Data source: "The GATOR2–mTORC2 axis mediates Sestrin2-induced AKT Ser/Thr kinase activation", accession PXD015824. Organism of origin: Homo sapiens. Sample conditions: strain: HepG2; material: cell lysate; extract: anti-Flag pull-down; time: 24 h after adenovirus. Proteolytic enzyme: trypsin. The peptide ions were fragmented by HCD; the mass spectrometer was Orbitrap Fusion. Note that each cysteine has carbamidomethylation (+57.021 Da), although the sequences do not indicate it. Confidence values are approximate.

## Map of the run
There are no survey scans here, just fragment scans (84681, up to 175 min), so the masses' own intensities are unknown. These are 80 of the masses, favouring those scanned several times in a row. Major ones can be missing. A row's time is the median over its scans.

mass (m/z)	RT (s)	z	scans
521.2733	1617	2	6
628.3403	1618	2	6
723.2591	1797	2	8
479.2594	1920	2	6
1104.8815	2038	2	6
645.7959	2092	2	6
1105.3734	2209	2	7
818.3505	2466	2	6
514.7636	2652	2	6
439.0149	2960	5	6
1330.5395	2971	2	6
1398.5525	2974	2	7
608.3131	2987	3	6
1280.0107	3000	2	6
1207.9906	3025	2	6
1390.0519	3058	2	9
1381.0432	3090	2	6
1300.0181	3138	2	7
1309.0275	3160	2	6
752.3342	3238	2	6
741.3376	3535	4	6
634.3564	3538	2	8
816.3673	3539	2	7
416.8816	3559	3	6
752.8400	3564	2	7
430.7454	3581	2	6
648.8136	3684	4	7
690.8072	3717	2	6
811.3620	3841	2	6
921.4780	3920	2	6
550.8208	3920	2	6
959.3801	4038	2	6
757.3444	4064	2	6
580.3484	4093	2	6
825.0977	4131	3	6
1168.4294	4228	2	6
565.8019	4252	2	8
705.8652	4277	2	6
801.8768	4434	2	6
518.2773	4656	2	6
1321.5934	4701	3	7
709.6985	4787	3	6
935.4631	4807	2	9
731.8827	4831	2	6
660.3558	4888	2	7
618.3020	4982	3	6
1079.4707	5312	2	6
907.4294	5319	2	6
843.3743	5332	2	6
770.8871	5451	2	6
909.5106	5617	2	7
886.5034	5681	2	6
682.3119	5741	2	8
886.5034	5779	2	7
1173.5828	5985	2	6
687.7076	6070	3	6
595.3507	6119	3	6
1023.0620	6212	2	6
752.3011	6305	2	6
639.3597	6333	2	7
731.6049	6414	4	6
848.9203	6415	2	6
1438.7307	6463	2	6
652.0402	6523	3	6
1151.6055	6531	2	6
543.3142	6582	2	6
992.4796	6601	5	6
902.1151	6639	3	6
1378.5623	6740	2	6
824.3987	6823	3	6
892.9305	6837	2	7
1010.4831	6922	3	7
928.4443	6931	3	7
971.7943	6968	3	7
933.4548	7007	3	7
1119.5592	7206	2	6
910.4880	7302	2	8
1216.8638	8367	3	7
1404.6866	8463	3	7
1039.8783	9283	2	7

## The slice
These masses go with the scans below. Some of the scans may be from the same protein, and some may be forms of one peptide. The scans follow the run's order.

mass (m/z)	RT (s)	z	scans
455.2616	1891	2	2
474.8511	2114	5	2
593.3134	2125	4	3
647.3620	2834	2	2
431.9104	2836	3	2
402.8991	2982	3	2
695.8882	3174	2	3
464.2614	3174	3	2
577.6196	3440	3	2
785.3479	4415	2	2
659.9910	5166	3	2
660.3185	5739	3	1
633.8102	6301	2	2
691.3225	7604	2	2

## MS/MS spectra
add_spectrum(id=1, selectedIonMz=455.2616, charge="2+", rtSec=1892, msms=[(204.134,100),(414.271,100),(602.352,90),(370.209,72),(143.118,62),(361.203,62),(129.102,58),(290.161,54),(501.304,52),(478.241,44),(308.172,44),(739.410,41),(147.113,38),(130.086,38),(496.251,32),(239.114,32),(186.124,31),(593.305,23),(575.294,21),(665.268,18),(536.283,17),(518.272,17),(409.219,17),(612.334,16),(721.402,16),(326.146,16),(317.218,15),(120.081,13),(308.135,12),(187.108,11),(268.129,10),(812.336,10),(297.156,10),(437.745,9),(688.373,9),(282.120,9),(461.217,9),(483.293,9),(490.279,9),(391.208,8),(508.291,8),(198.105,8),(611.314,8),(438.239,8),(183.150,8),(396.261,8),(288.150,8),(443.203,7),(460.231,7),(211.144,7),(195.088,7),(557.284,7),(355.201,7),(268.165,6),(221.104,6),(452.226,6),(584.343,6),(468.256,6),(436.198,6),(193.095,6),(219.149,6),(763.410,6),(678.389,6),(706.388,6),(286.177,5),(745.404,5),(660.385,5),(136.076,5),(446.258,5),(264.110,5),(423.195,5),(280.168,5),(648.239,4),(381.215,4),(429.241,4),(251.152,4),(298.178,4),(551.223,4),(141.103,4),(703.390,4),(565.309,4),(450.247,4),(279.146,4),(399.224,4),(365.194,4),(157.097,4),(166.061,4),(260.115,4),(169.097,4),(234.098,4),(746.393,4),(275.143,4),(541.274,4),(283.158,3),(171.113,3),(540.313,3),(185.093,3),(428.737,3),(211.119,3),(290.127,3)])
Likeliest peptide: GIHTSPLGK (very high)
Source protein: Isoform 2 of Fibrinogen alpha chain (FGA, P02671-2)
Peak identities:
* 129.10 = y1-H2O
* 130.09 = y1-NH3
* 143.12 = a2
* 147.11 = y1
* 157.10 = internal SP-CO
* 171.11 = b2
* 183.15 = internal PL-CO
* 185.09 = internal SP
* 186.12 = y2-H2O
* 187.11 = y2-NH3
* 204.13 = y2
* 211.12 = internal HT-CO
* 211.14 = internal PL
* 221.10 = internal HT-H2O
* 239.11 = internal HT
* 251.15 = y5^2+
* 268.17 = internal PLG
* 280.17 = internal SPL-H2O
* 288.15 = b6-H2O^2+
* 290.16 = b3-H2O
* 297.16 = b6^2+
* 298.18 = internal SPL
* 308.14 = internal HTS-H2O
* 308.17 = b3
* 317.22 = y3
* 326.15 = internal HTS
* 355.20 = internal SPLG
* 361.20 = y7-H2O^2+
* 370.21 = y7^2+
* 391.21 = b4-H2O
* 396.26 = y4-H2O
* 399.22 = internal TSPL
* 409.22 = b4
* 414.27 = y4
* 446.26 = precursor-H2O^2+
* 468.26 = a5
* 478.24 = b5-H2O
* 483.29 = y5-H2O
* 496.25 = b5
* 501.30 = y5
* 565.31 = a6
* 575.29 = b6-H2O
* 584.34 = y6-H2O
* 593.31 = b6
* 602.35 = y6
* 678.39 = a7
* 688.37 = b7-H2O
* 706.39 = b7
* 721.40 = y7-H2O
* 739.41 = y7
* 745.40 = b8-H2O
* 763.41 = b8

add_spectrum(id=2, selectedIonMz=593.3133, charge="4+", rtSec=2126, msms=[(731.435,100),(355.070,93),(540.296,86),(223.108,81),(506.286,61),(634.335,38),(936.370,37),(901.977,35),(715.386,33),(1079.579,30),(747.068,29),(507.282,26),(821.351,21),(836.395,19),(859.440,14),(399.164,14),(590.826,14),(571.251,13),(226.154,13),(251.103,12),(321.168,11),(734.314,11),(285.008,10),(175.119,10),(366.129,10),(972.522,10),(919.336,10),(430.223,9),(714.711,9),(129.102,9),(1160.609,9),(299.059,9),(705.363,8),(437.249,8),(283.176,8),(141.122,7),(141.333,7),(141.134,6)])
Likeliest peptide: MPGGPKPGGGPGLSTPGGHPKPPHR (high)
Source protein: Splicing factor, proline- and glutamine-rich (SFPQ, P23246)
Peak identities:
* 175.12 = y1
* 226.15 = internal PK
* 283.18 = internal GPK
* 437.25 = internal PGGPK
* 506.29 = y4
* 540.30 = y10^2+
* 590.83 = y11^2+
* 634.34 = y12^2+
* 714.71 = y23^3+
* 731.44 = y6
* 747.07 = y24^3+
* 836.40 = b10
* 901.98 = y19^2+
* 1079.58 = y10

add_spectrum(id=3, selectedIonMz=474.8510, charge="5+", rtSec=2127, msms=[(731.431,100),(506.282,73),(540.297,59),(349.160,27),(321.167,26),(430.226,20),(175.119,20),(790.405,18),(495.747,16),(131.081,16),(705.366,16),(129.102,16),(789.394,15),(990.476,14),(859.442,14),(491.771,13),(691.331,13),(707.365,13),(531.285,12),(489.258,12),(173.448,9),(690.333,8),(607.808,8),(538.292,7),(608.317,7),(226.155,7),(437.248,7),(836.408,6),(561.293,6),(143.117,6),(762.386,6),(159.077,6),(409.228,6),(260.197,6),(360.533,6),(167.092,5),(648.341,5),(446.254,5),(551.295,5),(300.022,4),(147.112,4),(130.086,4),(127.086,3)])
The same neutral mass as scan 2, at another charge and at about the same time. The peaks in common include scan 2's b10, y1, y4, y6 and y10^2+.
Likeliest peptide: MPGGPKPGGGPGLSTPGGHPKPPHR (high)
Source protein: Splicing factor, proline- and glutamine-rich (SFPQ, P23246)
Peak identities:
* 175.12 = y1
* 226.16 = internal PK
* 349.16 = internal PGGH
* 360.53 = y10^3+
* 409.23 = y3
* 437.25 = internal PGGPK
* 489.26 = y4-NH3
* 491.77 = y9^2+
* 495.75 = b12^2+
* 506.28 = y4
* 531.29 = y16^3+
* 540.30 = y10^2+
* 731.43 = y6
* 836.41 = b10
* 990.48 = b12

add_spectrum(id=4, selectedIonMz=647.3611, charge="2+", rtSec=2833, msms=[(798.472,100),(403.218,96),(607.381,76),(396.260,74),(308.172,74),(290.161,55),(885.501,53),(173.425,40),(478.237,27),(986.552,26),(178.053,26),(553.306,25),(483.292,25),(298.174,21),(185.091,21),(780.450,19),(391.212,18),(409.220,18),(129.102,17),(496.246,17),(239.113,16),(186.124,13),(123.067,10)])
Relative to scan 1, this peptide measures about 384.20 Da heavier. Recurring here: that scan's b3, b4 and b5. Moved by the same mass: scan 1's y4 to 798.47 (y8 here), y5 to 885.50 (y9 here), y6 to 986.55 (y10 here).
Likeliest peptide: GIHTSPLGKPSLS (high)
Source protein: Isoform 2 of Fibrinogen alpha chain (FGA, P02671-2)
Peak identities:
* 185.09 = internal SP
* 186.12 = internal GK
* 239.11 = internal HT
* 290.16 = b3-H2O
* 298.17 = internal SPL
* 308.17 = b3
* 391.21 = b4-H2O
* 396.26 = internal PLGK
* 403.22 = y4
* 409.22 = b4
* 478.24 = b5-H2O
* 496.25 = b5
* 553.31 = y11-H2O^2+
* 798.47 = y8
* 885.50 = y9
* 986.55 = y10

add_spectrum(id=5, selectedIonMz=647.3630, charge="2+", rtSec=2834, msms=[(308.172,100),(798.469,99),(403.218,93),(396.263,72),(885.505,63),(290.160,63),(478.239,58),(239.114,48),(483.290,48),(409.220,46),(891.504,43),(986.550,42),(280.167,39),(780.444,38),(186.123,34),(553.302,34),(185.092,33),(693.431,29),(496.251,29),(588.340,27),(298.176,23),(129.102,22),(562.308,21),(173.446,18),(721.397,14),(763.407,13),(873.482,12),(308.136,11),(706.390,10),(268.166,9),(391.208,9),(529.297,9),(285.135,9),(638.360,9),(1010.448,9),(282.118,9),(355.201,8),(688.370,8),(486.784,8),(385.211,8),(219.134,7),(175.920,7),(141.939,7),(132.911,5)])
Same precursor as scan 4 and at about the same time. The peaks in common include that scan's b3, b4, b5, y4, y8, y9 and y10.
Likeliest peptide: GIHTSPLGKPSLS (very high)
Source protein: Isoform 2 of Fibrinogen alpha chain (FGA, P02671-2)
Peak identities:
* 185.09 = internal SP
* 186.12 = internal GK
* 219.13 = y2
* 239.11 = internal HT
* 268.17 = internal PLG
* 280.17 = internal SPL-H2O
* 290.16 = b3-H2O
* 298.18 = internal SPL
* 308.17 = b3
* 385.21 = y4-H2O
* 391.21 = b4-H2O
* 396.26 = internal PLGK
* 403.22 = y4
* 409.22 = b4
* 478.24 = b5-H2O
* 496.25 = b5
* 529.30 = b11-H2O^2+
* 553.30 = y11-H2O^2+
* 562.31 = y11^2+
* 588.34 = y6
* 638.36 = precursor-H2O^2+
* 706.39 = b7
* 763.41 = b8
* 798.47 = y8
* 885.51 = y9
* 891.50 = b9
* 986.55 = y10

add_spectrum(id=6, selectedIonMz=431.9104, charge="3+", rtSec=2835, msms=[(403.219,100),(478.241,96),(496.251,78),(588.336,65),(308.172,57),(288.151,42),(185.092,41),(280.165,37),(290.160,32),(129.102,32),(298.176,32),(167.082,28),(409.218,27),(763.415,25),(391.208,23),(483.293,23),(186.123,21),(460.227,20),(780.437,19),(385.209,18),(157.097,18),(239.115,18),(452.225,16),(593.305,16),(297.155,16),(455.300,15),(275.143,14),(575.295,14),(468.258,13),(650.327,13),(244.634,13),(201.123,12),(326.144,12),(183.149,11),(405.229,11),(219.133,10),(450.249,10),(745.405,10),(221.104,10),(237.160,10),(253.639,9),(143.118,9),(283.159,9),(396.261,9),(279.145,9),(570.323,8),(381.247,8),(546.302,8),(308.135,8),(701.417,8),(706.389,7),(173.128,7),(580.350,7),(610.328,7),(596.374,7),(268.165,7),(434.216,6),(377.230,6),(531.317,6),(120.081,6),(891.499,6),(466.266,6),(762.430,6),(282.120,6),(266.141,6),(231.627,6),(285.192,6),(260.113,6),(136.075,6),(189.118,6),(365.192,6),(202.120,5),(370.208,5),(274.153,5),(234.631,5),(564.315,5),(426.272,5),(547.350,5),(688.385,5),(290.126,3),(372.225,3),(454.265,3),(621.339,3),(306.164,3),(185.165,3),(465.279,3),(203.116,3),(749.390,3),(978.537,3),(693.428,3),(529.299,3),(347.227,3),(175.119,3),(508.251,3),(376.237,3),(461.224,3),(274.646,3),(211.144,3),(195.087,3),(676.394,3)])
Same neutral mass as scan 4, in a different charge state and at about the same time. Shared peaks include scan 4's b3, b4, b5 and y4.
Likeliest peptide: GIHTSPLGKPSLS (very high)
Source protein: Isoform 2 of Fibrinogen alpha chain (FGA, P02671-2)
Peak identities:
* 143.12 = a2
* 157.10 = internal SP-CO
* 167.08 = internal SP-H2O
* 183.15 = internal PL-CO
* 185.09 = internal SP
* 186.12 = internal GK
* 201.12 = y2-H2O
* 211.14 = internal PL
* 219.13 = y2
* 221.10 = internal HT-H2O
* 239.12 = internal HT
* 268.17 = internal PLG
* 280.17 = internal SPL-H2O
* 288.15 = y3-H2O
* 290.16 = b3-H2O
* 297.16 = b6^2+
* 298.18 = internal SPL
* 306.16 = y3
* 308.14 = internal HTS-H2O
* 308.17 = b3
* 326.14 = internal HTS
* 370.21 = internal GKPS
* 385.21 = y4-H2O
* 391.21 = b4-H2O
* 396.26 = internal PLGK
* 403.22 = y4
* 409.22 = b4
* 426.27 = internal KPSL
* 468.26 = a5
* 478.24 = b5-H2O
* 496.25 = b5
* 529.30 = b11-H2O^2+
* 531.32 = y5
* 570.32 = y6-H2O
* 575.30 = b6-H2O
* 588.34 = y6
* 593.31 = b6
* 688.39 = b7-H2O
* 701.42 = y7
* 706.39 = b7
* 745.41 = b8-H2O
* 763.42 = b8
* 891.50 = b9

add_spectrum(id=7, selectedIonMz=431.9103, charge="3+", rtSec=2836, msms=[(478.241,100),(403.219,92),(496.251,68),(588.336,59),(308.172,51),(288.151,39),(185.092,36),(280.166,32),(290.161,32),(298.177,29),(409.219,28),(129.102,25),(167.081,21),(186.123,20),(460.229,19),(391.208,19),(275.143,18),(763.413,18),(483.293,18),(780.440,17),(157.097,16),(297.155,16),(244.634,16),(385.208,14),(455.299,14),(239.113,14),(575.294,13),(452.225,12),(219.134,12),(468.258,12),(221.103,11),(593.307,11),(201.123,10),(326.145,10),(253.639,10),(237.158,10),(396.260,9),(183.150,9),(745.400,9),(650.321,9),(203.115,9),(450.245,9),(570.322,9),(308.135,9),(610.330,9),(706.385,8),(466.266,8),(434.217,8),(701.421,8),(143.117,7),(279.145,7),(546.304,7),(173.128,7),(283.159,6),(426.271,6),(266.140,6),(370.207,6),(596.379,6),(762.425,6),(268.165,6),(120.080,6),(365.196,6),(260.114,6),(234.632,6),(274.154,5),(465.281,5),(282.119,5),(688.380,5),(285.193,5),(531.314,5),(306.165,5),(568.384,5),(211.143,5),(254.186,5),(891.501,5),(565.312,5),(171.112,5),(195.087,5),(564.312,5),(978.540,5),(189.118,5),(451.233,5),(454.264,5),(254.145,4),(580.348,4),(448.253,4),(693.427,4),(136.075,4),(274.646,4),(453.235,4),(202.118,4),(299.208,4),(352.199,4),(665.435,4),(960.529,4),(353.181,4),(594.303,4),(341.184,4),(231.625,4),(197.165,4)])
Same precursor as scan 6 and at about the same time. Recurring here: scan 6's b8, b9, y2, y3, y4, y5, y6 and y7.
Likeliest peptide: GIHTSPLGKPSLS (very high)
Source protein: Isoform 2 of Fibrinogen alpha chain (FGA, P02671-2)
Peak identities:
* 143.12 = a2
* 157.10 = internal SP-CO
* 167.08 = internal SP-H2O
* 171.11 = b2
* 183.15 = internal PL-CO
* 185.09 = internal SP
* 186.12 = internal GK
* 201.12 = y2-H2O
* 211.14 = internal PL
* 219.13 = y2
* 221.10 = internal HT-H2O
* 239.11 = internal HT
* 268.17 = internal PLG
* 280.17 = internal SPL-H2O
* 288.15 = y3-H2O
* 290.16 = b3-H2O
* 297.16 = b6^2+
* 298.18 = internal SPL
* 299.21 = internal LGK
* 306.17 = y3
* 308.14 = internal HTS-H2O
* 308.17 = b3
* 326.15 = internal HTS
* 352.20 = internal IHT
* 370.21 = internal GKPS
* 385.21 = y4-H2O
* 391.21 = b4-H2O
* 396.26 = internal PLGK
* 403.22 = y4
* 409.22 = b4
* 426.27 = internal KPSL
* 468.26 = a5
* 478.24 = b5-H2O
* 496.25 = b5
* 531.31 = y5
* 565.31 = a6
* 570.32 = y6-H2O
* 575.29 = b6-H2O
* 580.35 = internal PLGKPS
* 588.34 = y6
* 593.31 = b6
* 610.33 = y12-NH3^2+
* 688.38 = b7-H2O
* 701.42 = y7
* 706.39 = b7
* 745.40 = b8-H2O
* 763.41 = b8
* 891.50 = b9

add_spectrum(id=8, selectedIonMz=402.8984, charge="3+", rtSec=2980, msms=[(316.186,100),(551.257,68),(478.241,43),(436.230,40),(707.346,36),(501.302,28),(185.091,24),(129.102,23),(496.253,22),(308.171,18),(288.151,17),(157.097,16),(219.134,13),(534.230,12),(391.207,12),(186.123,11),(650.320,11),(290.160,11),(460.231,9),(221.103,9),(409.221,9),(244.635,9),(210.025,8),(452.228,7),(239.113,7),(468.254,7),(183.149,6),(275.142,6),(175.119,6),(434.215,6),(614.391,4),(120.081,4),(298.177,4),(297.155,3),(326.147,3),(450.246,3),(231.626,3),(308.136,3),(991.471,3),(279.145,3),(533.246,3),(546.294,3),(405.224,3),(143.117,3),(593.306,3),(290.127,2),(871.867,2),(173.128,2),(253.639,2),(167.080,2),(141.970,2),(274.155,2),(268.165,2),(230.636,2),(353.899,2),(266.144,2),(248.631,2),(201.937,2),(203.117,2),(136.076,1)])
Against scan 4, the neutral mass is about 87.03 Da lighter. Recurring here: scan 4's b3, b4 and b5. Shifted by that mass: that scan's y4 to 316.19 (y3 here).
Likeliest peptide: GIHTSPLGKPSL (very high)
Source protein: Isoform 2 of Fibrinogen alpha chain (FGA, P02671-2)
Peak identities:
* 143.12 = a2
* 157.10 = internal SP-CO
* 167.08 = internal SP-H2O
* 185.09 = internal SP
* 186.12 = internal GK
* 219.13 = y2
* 221.10 = internal HT-H2O
* 239.11 = internal HT
* 248.63 = b5^2+
* 268.17 = internal PLG
* 288.15 = b6-H2O^2+
* 290.16 = b3-H2O
* 297.16 = b6^2+
* 298.18 = y3-H2O
* 308.14 = internal HTS-H2O
* 308.17 = b3
* 316.19 = y3
* 326.15 = internal HTS
* 391.21 = b4-H2O
* 409.22 = b4
* 468.25 = a5
* 478.24 = b5-H2O
* 496.25 = b5
* 501.30 = y5
* 593.31 = b6
* 614.39 = y6

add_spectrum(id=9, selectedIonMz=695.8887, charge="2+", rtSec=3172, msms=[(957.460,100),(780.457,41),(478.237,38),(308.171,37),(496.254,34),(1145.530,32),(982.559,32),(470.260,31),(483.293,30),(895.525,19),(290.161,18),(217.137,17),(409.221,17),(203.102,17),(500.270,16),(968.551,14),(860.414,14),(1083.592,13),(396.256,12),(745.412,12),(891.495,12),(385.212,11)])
Compared with scan 5, this peptide measures about 97.05 Da heavier. Shared peaks include that scan's b3, b4, b5 and b9. Shifted by that mass: that scan's y4 to 500.27 (y5 here), y8 to 895.53 (y9 here), y9 to 982.56 (y10 here), y10 to 1083.59 (y11 here).
Likeliest peptide: GIHTSPLGKPSLSP (high)
Source protein: Isoform 2 of Fibrinogen alpha chain (FGA, P02671-2)
Peak identities:
* 203.10 = y2
* 290.16 = b3-H2O
* 308.17 = b3
* 385.21 = y4-H2O
* 409.22 = b4
* 478.24 = b5-H2O
* 496.25 = b5
* 500.27 = y5
* 745.41 = b8-H2O
* 780.46 = y8-H2O
* 891.50 = b9
* 895.53 = y9
* 982.56 = y10
* 1083.59 = y11

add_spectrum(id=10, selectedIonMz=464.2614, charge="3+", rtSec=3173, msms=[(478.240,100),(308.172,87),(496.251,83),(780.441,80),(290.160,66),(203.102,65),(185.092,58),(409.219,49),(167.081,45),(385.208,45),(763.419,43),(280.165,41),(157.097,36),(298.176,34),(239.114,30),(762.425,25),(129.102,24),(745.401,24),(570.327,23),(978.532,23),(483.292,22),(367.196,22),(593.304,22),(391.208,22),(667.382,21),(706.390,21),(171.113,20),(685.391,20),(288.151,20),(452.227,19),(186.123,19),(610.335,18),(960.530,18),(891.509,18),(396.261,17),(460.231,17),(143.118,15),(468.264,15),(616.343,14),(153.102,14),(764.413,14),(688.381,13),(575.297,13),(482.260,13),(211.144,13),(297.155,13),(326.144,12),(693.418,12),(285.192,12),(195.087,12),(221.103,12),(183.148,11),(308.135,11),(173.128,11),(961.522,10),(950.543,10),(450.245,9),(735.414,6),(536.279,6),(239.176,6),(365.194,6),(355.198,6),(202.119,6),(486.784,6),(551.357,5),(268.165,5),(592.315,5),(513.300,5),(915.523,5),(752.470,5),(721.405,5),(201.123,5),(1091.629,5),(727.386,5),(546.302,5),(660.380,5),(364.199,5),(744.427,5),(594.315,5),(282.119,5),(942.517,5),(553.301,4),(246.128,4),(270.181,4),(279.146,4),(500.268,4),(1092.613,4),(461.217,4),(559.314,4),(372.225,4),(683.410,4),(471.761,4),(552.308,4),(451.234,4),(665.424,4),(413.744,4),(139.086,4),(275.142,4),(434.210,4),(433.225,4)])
Same neutral mass as scan 9, in a different charge state and at about the same time. Recurring here: that scan's b3, b4, b5, b9, y2 and y5.
Likeliest peptide: GIHTSPLGKPSLSP (very high)
Source protein: Isoform 2 of Fibrinogen alpha chain (FGA, P02671-2)
Peak identities:
* 143.12 = a2
* 153.10 = b2-H2O
* 171.11 = b2
* 173.13 = internal SL-CO
* 183.15 = internal PL-CO
* 185.09 = y2-H2O
* 186.12 = internal GK
* 201.12 = internal SL
* 203.10 = y2
* 211.14 = internal PL
* 221.10 = internal HT-H2O
* 239.11 = internal HT
* 268.17 = internal PLG
* 288.15 = b6-H2O^2+
* 290.16 = b3-H2O
* 297.16 = b6^2+
* 298.18 = y3-H2O
* 308.14 = internal HTS-H2O
* 308.17 = b3
* 326.14 = internal HTS
* 355.20 = internal SPLG
* 385.21 = y4-H2O
* 391.21 = b4-H2O
* 396.26 = internal PLGK
* 409.22 = b4
* 478.24 = b5-H2O
* 482.26 = y5-H2O
* 496.25 = b5
* 500.27 = y5
* 575.30 = b6-H2O
* 593.30 = b6
* 667.38 = y13^2+
* 685.39 = y7
* 688.38 = b7-H2O
* 706.39 = b7
* 735.41 = a8
* 745.40 = b8-H2O
* 763.42 = b8
* 891.51 = b9

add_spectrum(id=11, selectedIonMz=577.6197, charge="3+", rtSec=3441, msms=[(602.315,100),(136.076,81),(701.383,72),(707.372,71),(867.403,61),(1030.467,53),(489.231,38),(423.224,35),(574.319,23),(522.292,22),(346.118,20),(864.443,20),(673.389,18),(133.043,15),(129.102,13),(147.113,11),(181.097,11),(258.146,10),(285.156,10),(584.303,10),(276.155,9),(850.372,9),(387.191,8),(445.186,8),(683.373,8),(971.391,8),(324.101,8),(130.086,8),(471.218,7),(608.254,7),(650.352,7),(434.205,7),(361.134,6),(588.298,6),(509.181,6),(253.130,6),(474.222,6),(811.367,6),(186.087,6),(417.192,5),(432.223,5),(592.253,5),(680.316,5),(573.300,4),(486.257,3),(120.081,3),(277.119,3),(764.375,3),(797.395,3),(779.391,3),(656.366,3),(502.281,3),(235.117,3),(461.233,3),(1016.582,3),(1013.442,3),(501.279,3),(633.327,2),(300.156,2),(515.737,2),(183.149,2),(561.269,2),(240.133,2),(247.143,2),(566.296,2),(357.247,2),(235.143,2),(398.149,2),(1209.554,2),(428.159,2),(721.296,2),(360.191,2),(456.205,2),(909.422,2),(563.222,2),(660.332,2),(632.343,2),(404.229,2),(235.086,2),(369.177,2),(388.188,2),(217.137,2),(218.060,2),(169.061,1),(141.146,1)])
Likeliest peptide: KSSGEIVYCGQVFEK (very high)
Source protein: Large ribosomal subunit protein eL20 (RPL18A, Q02543)
Peak identities:
* 120.08 = immonium F
* 129.10 = y1-H2O
* 130.09 = y1-NH3
* 133.04 = immonium C(cam)
* 136.08 = immonium Y
* 147.11 = y1
* 186.09 = internal GQ
* 218.06 = internal CG
* 247.14 = internal VF
* 258.15 = y2-H2O
* 276.16 = y2
* 277.12 = internal FE
* 285.16 = b3-H2O
* 300.16 = internal GEI
* 324.10 = internal YC
* 346.12 = internal CGQ
* 360.19 = b4
* 361.13 = internal SSGE
* 423.22 = y3
* 432.22 = internal GQVF
* 434.21 = y7^2+
* 445.19 = internal CGQV
* 461.23 = a5
* 471.22 = b5-H2O
* 489.23 = b5
* 509.18 = internal YCGQ
* 515.74 = y8^2+
* 522.29 = y4
* 574.32 = a6
* 584.30 = b6-H2O
* 602.32 = b6
* 632.34 = y5-H2O
* 633.33 = y5-NH3
* 650.35 = y5
* 673.39 = a7
* 683.37 = b7-H2O
* 701.38 = b7
* 707.37 = y6
* 850.37 = y7-NH3
* 864.44 = b8
* 867.40 = y7
* 1013.44 = y8-NH3
* 1030.47 = y8
* 1209.55 = b11

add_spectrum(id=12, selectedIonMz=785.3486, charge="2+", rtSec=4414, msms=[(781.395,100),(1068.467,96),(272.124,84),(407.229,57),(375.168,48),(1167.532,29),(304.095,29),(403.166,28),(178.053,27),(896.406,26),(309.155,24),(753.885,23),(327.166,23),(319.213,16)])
Likeliest peptide: VDGMVGDDPYNPYK (high)
Source protein: Protein-lysine 6-oxidase (LOX, P28300)
Peak identities:
* 272.12 = b3
* 304.10 = internal DGM
* 375.17 = a4
* 403.17 = b4
* 407.23 = y3
* 781.40 = y6
* 896.41 = y7
* 1068.47 = y9
* 1167.53 = y10

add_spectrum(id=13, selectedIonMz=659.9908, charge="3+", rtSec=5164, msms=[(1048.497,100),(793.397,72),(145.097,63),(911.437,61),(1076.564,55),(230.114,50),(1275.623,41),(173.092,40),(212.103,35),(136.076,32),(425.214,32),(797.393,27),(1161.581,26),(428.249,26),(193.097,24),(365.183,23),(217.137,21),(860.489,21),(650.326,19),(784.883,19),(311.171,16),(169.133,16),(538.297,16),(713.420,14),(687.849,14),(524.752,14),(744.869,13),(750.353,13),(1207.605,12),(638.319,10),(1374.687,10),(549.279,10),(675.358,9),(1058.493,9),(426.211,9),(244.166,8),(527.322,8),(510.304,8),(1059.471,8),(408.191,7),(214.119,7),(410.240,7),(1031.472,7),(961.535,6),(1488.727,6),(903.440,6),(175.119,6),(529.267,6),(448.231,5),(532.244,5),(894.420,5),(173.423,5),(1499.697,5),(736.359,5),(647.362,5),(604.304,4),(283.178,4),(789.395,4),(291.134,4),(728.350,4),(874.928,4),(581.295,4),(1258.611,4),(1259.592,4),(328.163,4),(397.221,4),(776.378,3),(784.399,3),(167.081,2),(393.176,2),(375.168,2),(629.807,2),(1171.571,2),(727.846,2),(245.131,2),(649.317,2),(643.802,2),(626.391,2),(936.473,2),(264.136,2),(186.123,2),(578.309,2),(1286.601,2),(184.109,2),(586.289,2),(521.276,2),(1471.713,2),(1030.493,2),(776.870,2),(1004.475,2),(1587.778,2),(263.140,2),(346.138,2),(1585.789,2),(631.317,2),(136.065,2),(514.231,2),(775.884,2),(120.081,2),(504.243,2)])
Likeliest peptide: TAGYPNVNIHNFTTSWR (very high)
Source protein: Spectrin beta chain, non-erythrocytic 1 (SPTBN1, Q01082)
Peak identities:
* 120.08 = immonium F
* 136.08 = immonium Y
* 145.10 = a2
* 173.09 = b2
* 175.12 = y1
* 186.12 = internal NV-CO
* 212.10 = b3-H2O
* 214.12 = internal NV
* 230.11 = b3
* 311.17 = internal PNV
* 328.16 = internal NVN
* 365.18 = a4
* 375.17 = b4-H2O
* 393.18 = b4
* 425.21 = internal PNVN
* 448.23 = y3
* 524.75 = y8^2+
* 538.30 = internal PNVNI
* 549.28 = y4
* 581.30 = y9^2+
* 629.81 = y10-NH3^2+
* 638.32 = y10^2+
* 650.33 = y5
* 675.36 = internal PNVNIH
* 687.85 = y11^2+
* 736.36 = y12-NH3^2+
* 744.87 = y12^2+
* 784.40 = y13-H2O^2+
* 784.88 = y13-NH3^2+
* 793.40 = y13^2+
* 797.39 = y6
* 874.93 = y14^2+
* 903.44 = y15^2+
* 911.44 = y7
* 1030.49 = y8-H2O
* 1031.47 = y8-NH3
* 1048.50 = y8
* 1161.58 = y9
* 1275.62 = y10
* 1374.69 = y11
* 1471.71 = y12-NH3
* 1488.73 = y12
* 1585.79 = y13

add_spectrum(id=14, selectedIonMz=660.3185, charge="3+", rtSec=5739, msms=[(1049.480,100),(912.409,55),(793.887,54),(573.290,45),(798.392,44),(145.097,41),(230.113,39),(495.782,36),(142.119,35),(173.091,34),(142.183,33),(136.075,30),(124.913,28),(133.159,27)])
Likeliest peptide: TAGYPNVNIHN(+0.98)FTTSWR (low)
Source protein: Spectrin beta chain, non-erythrocytic 1 (SPTBN1, Q01082), if the peptide is right
Peak identities:
* 136.08 = immonium Y
* 145.10 = a2
* 173.09 = b2
* 230.11 = b3
* 793.89 = y13^2+
* 912.41 = y7
* 1049.48 = y8

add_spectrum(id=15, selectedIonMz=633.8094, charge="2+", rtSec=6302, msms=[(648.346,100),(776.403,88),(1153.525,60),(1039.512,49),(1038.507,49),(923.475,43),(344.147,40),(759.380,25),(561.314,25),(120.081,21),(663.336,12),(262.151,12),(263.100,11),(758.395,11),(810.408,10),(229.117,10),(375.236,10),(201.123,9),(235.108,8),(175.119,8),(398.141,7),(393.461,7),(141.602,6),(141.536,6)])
Likeliest peptide: LDDFQSWLSR (very high)
Source protein: Spectrin beta chain, non-erythrocytic 1 (SPTBN1, Q01082)
Peak identities:
* 120.08 = immonium F
* 175.12 = y1
* 201.12 = a2
* 229.12 = b2
* 262.15 = y2
* 344.15 = b3
* 375.24 = y3
* 561.31 = y4
* 648.35 = y5
* 758.40 = y6-H2O
* 759.38 = y6-NH3
* 776.40 = y6
* 923.48 = y7
* 1038.51 = y8
* 1039.51 = y8 isotope
* 1153.53 = y9

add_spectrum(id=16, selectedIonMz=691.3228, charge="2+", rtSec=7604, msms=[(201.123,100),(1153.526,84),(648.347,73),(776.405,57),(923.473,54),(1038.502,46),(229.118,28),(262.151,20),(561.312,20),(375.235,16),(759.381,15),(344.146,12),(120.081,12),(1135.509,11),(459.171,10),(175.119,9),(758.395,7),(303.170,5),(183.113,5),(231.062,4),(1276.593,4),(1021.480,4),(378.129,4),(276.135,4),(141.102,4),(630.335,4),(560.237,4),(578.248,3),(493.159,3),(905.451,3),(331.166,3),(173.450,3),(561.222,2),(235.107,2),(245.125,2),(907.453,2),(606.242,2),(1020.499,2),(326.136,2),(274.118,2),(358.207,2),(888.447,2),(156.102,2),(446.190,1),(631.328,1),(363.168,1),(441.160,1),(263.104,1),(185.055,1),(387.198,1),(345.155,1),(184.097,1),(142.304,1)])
Relative to scan 15, the neutral mass is about 115.03 Da heavier. The peaks in common include scan 15's y2, y3, y4, y5, y6, y7, y8 and y9. Moved by the same mass: that scan's b2 to 344.15 (b3 here), b3 to 459.17 (b4 here).
Likeliest peptide: DLDDFQSWLSR (very high)
Source protein: Spectrin beta chain, non-erythrocytic 1 (SPTBN1, Q01082)
Peak identities:
* 120.08 = immonium F
* 175.12 = y1
* 201.12 = a2
* 229.12 = b2
* 231.06 = internal DD
* 235.11 = internal DF-CO
* 245.13 = y2-NH3
* 262.15 = y2
* 263.10 = internal DF
* 274.12 = internal SW
* 276.14 = internal FQ
* 326.14 = b3-H2O
* 344.15 = b3
* 345.16 = internal FQS-H2O
* 358.21 = y3-NH3
* 363.17 = internal FQS
* 375.24 = y3
* 378.13 = internal DDF
* 441.16 = b4-H2O
* 459.17 = b4
* 561.31 = y4
* 578.25 = a5
* 606.24 = b5
* 630.34 = y5-H2O
* 648.35 = y5
* 758.40 = y6-H2O
* 759.38 = y6-NH3
* 776.41 = y6
* 923.47 = y7
* 1020.50 = y8-H2O
* 1021.48 = y8-NH3
* 1038.50 = y8
* 1135.51 = y9-H2O
* 1153.53 = y9

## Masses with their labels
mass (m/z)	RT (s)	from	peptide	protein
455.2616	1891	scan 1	GIHTSPLGK	FGA
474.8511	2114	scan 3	MPGGPKPGGGPGLSTPGGHPKPPHR	SFPQ
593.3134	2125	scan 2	MPGGPKPGGGPGLSTPGGHPKPPHR	SFPQ
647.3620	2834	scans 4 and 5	GIHTSPLGKPSLS	FGA
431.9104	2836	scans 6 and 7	GIHTSPLGKPSLS	FGA
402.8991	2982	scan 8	GIHTSPLGKPSL	FGA
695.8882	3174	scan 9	GIHTSPLGKPSLSP	FGA
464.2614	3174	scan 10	GIHTSPLGKPSLSP	FGA
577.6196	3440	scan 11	KSSGEIVYCGQVFEK	RPL18A
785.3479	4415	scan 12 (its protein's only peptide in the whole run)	VDGMVGDDPYNPYK	LOX (rests on one peptide)
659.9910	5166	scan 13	TAGYPNVNIHNFTTSWR	SPTBN1
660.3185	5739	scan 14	TAGYPNVNIHN(+0.98)FTTSWR (only a guess)	SPTBN1, if the peptide is right
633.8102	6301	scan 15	LDDFQSWLSR	SPTBN1
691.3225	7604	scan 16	DLDDFQSWLSR	SPTBN1

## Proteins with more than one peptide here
- Scans 1, 4, 5, 6, 7, 8, 9 and 10: 4 peptides of Isoform 2 of Fibrinogen alpha chain (FGA, P02671-2). These scans cover residues 631-644 of its 644 residues.
- Scans 13, 15 and 16: 3 peptides of Spectrin beta chain, non-erythrocytic 1 (SPTBN1, Q01082). These scans cover residues 187-203 and 1070-1080 of its 2364 residues. Scan 14 may belong here too.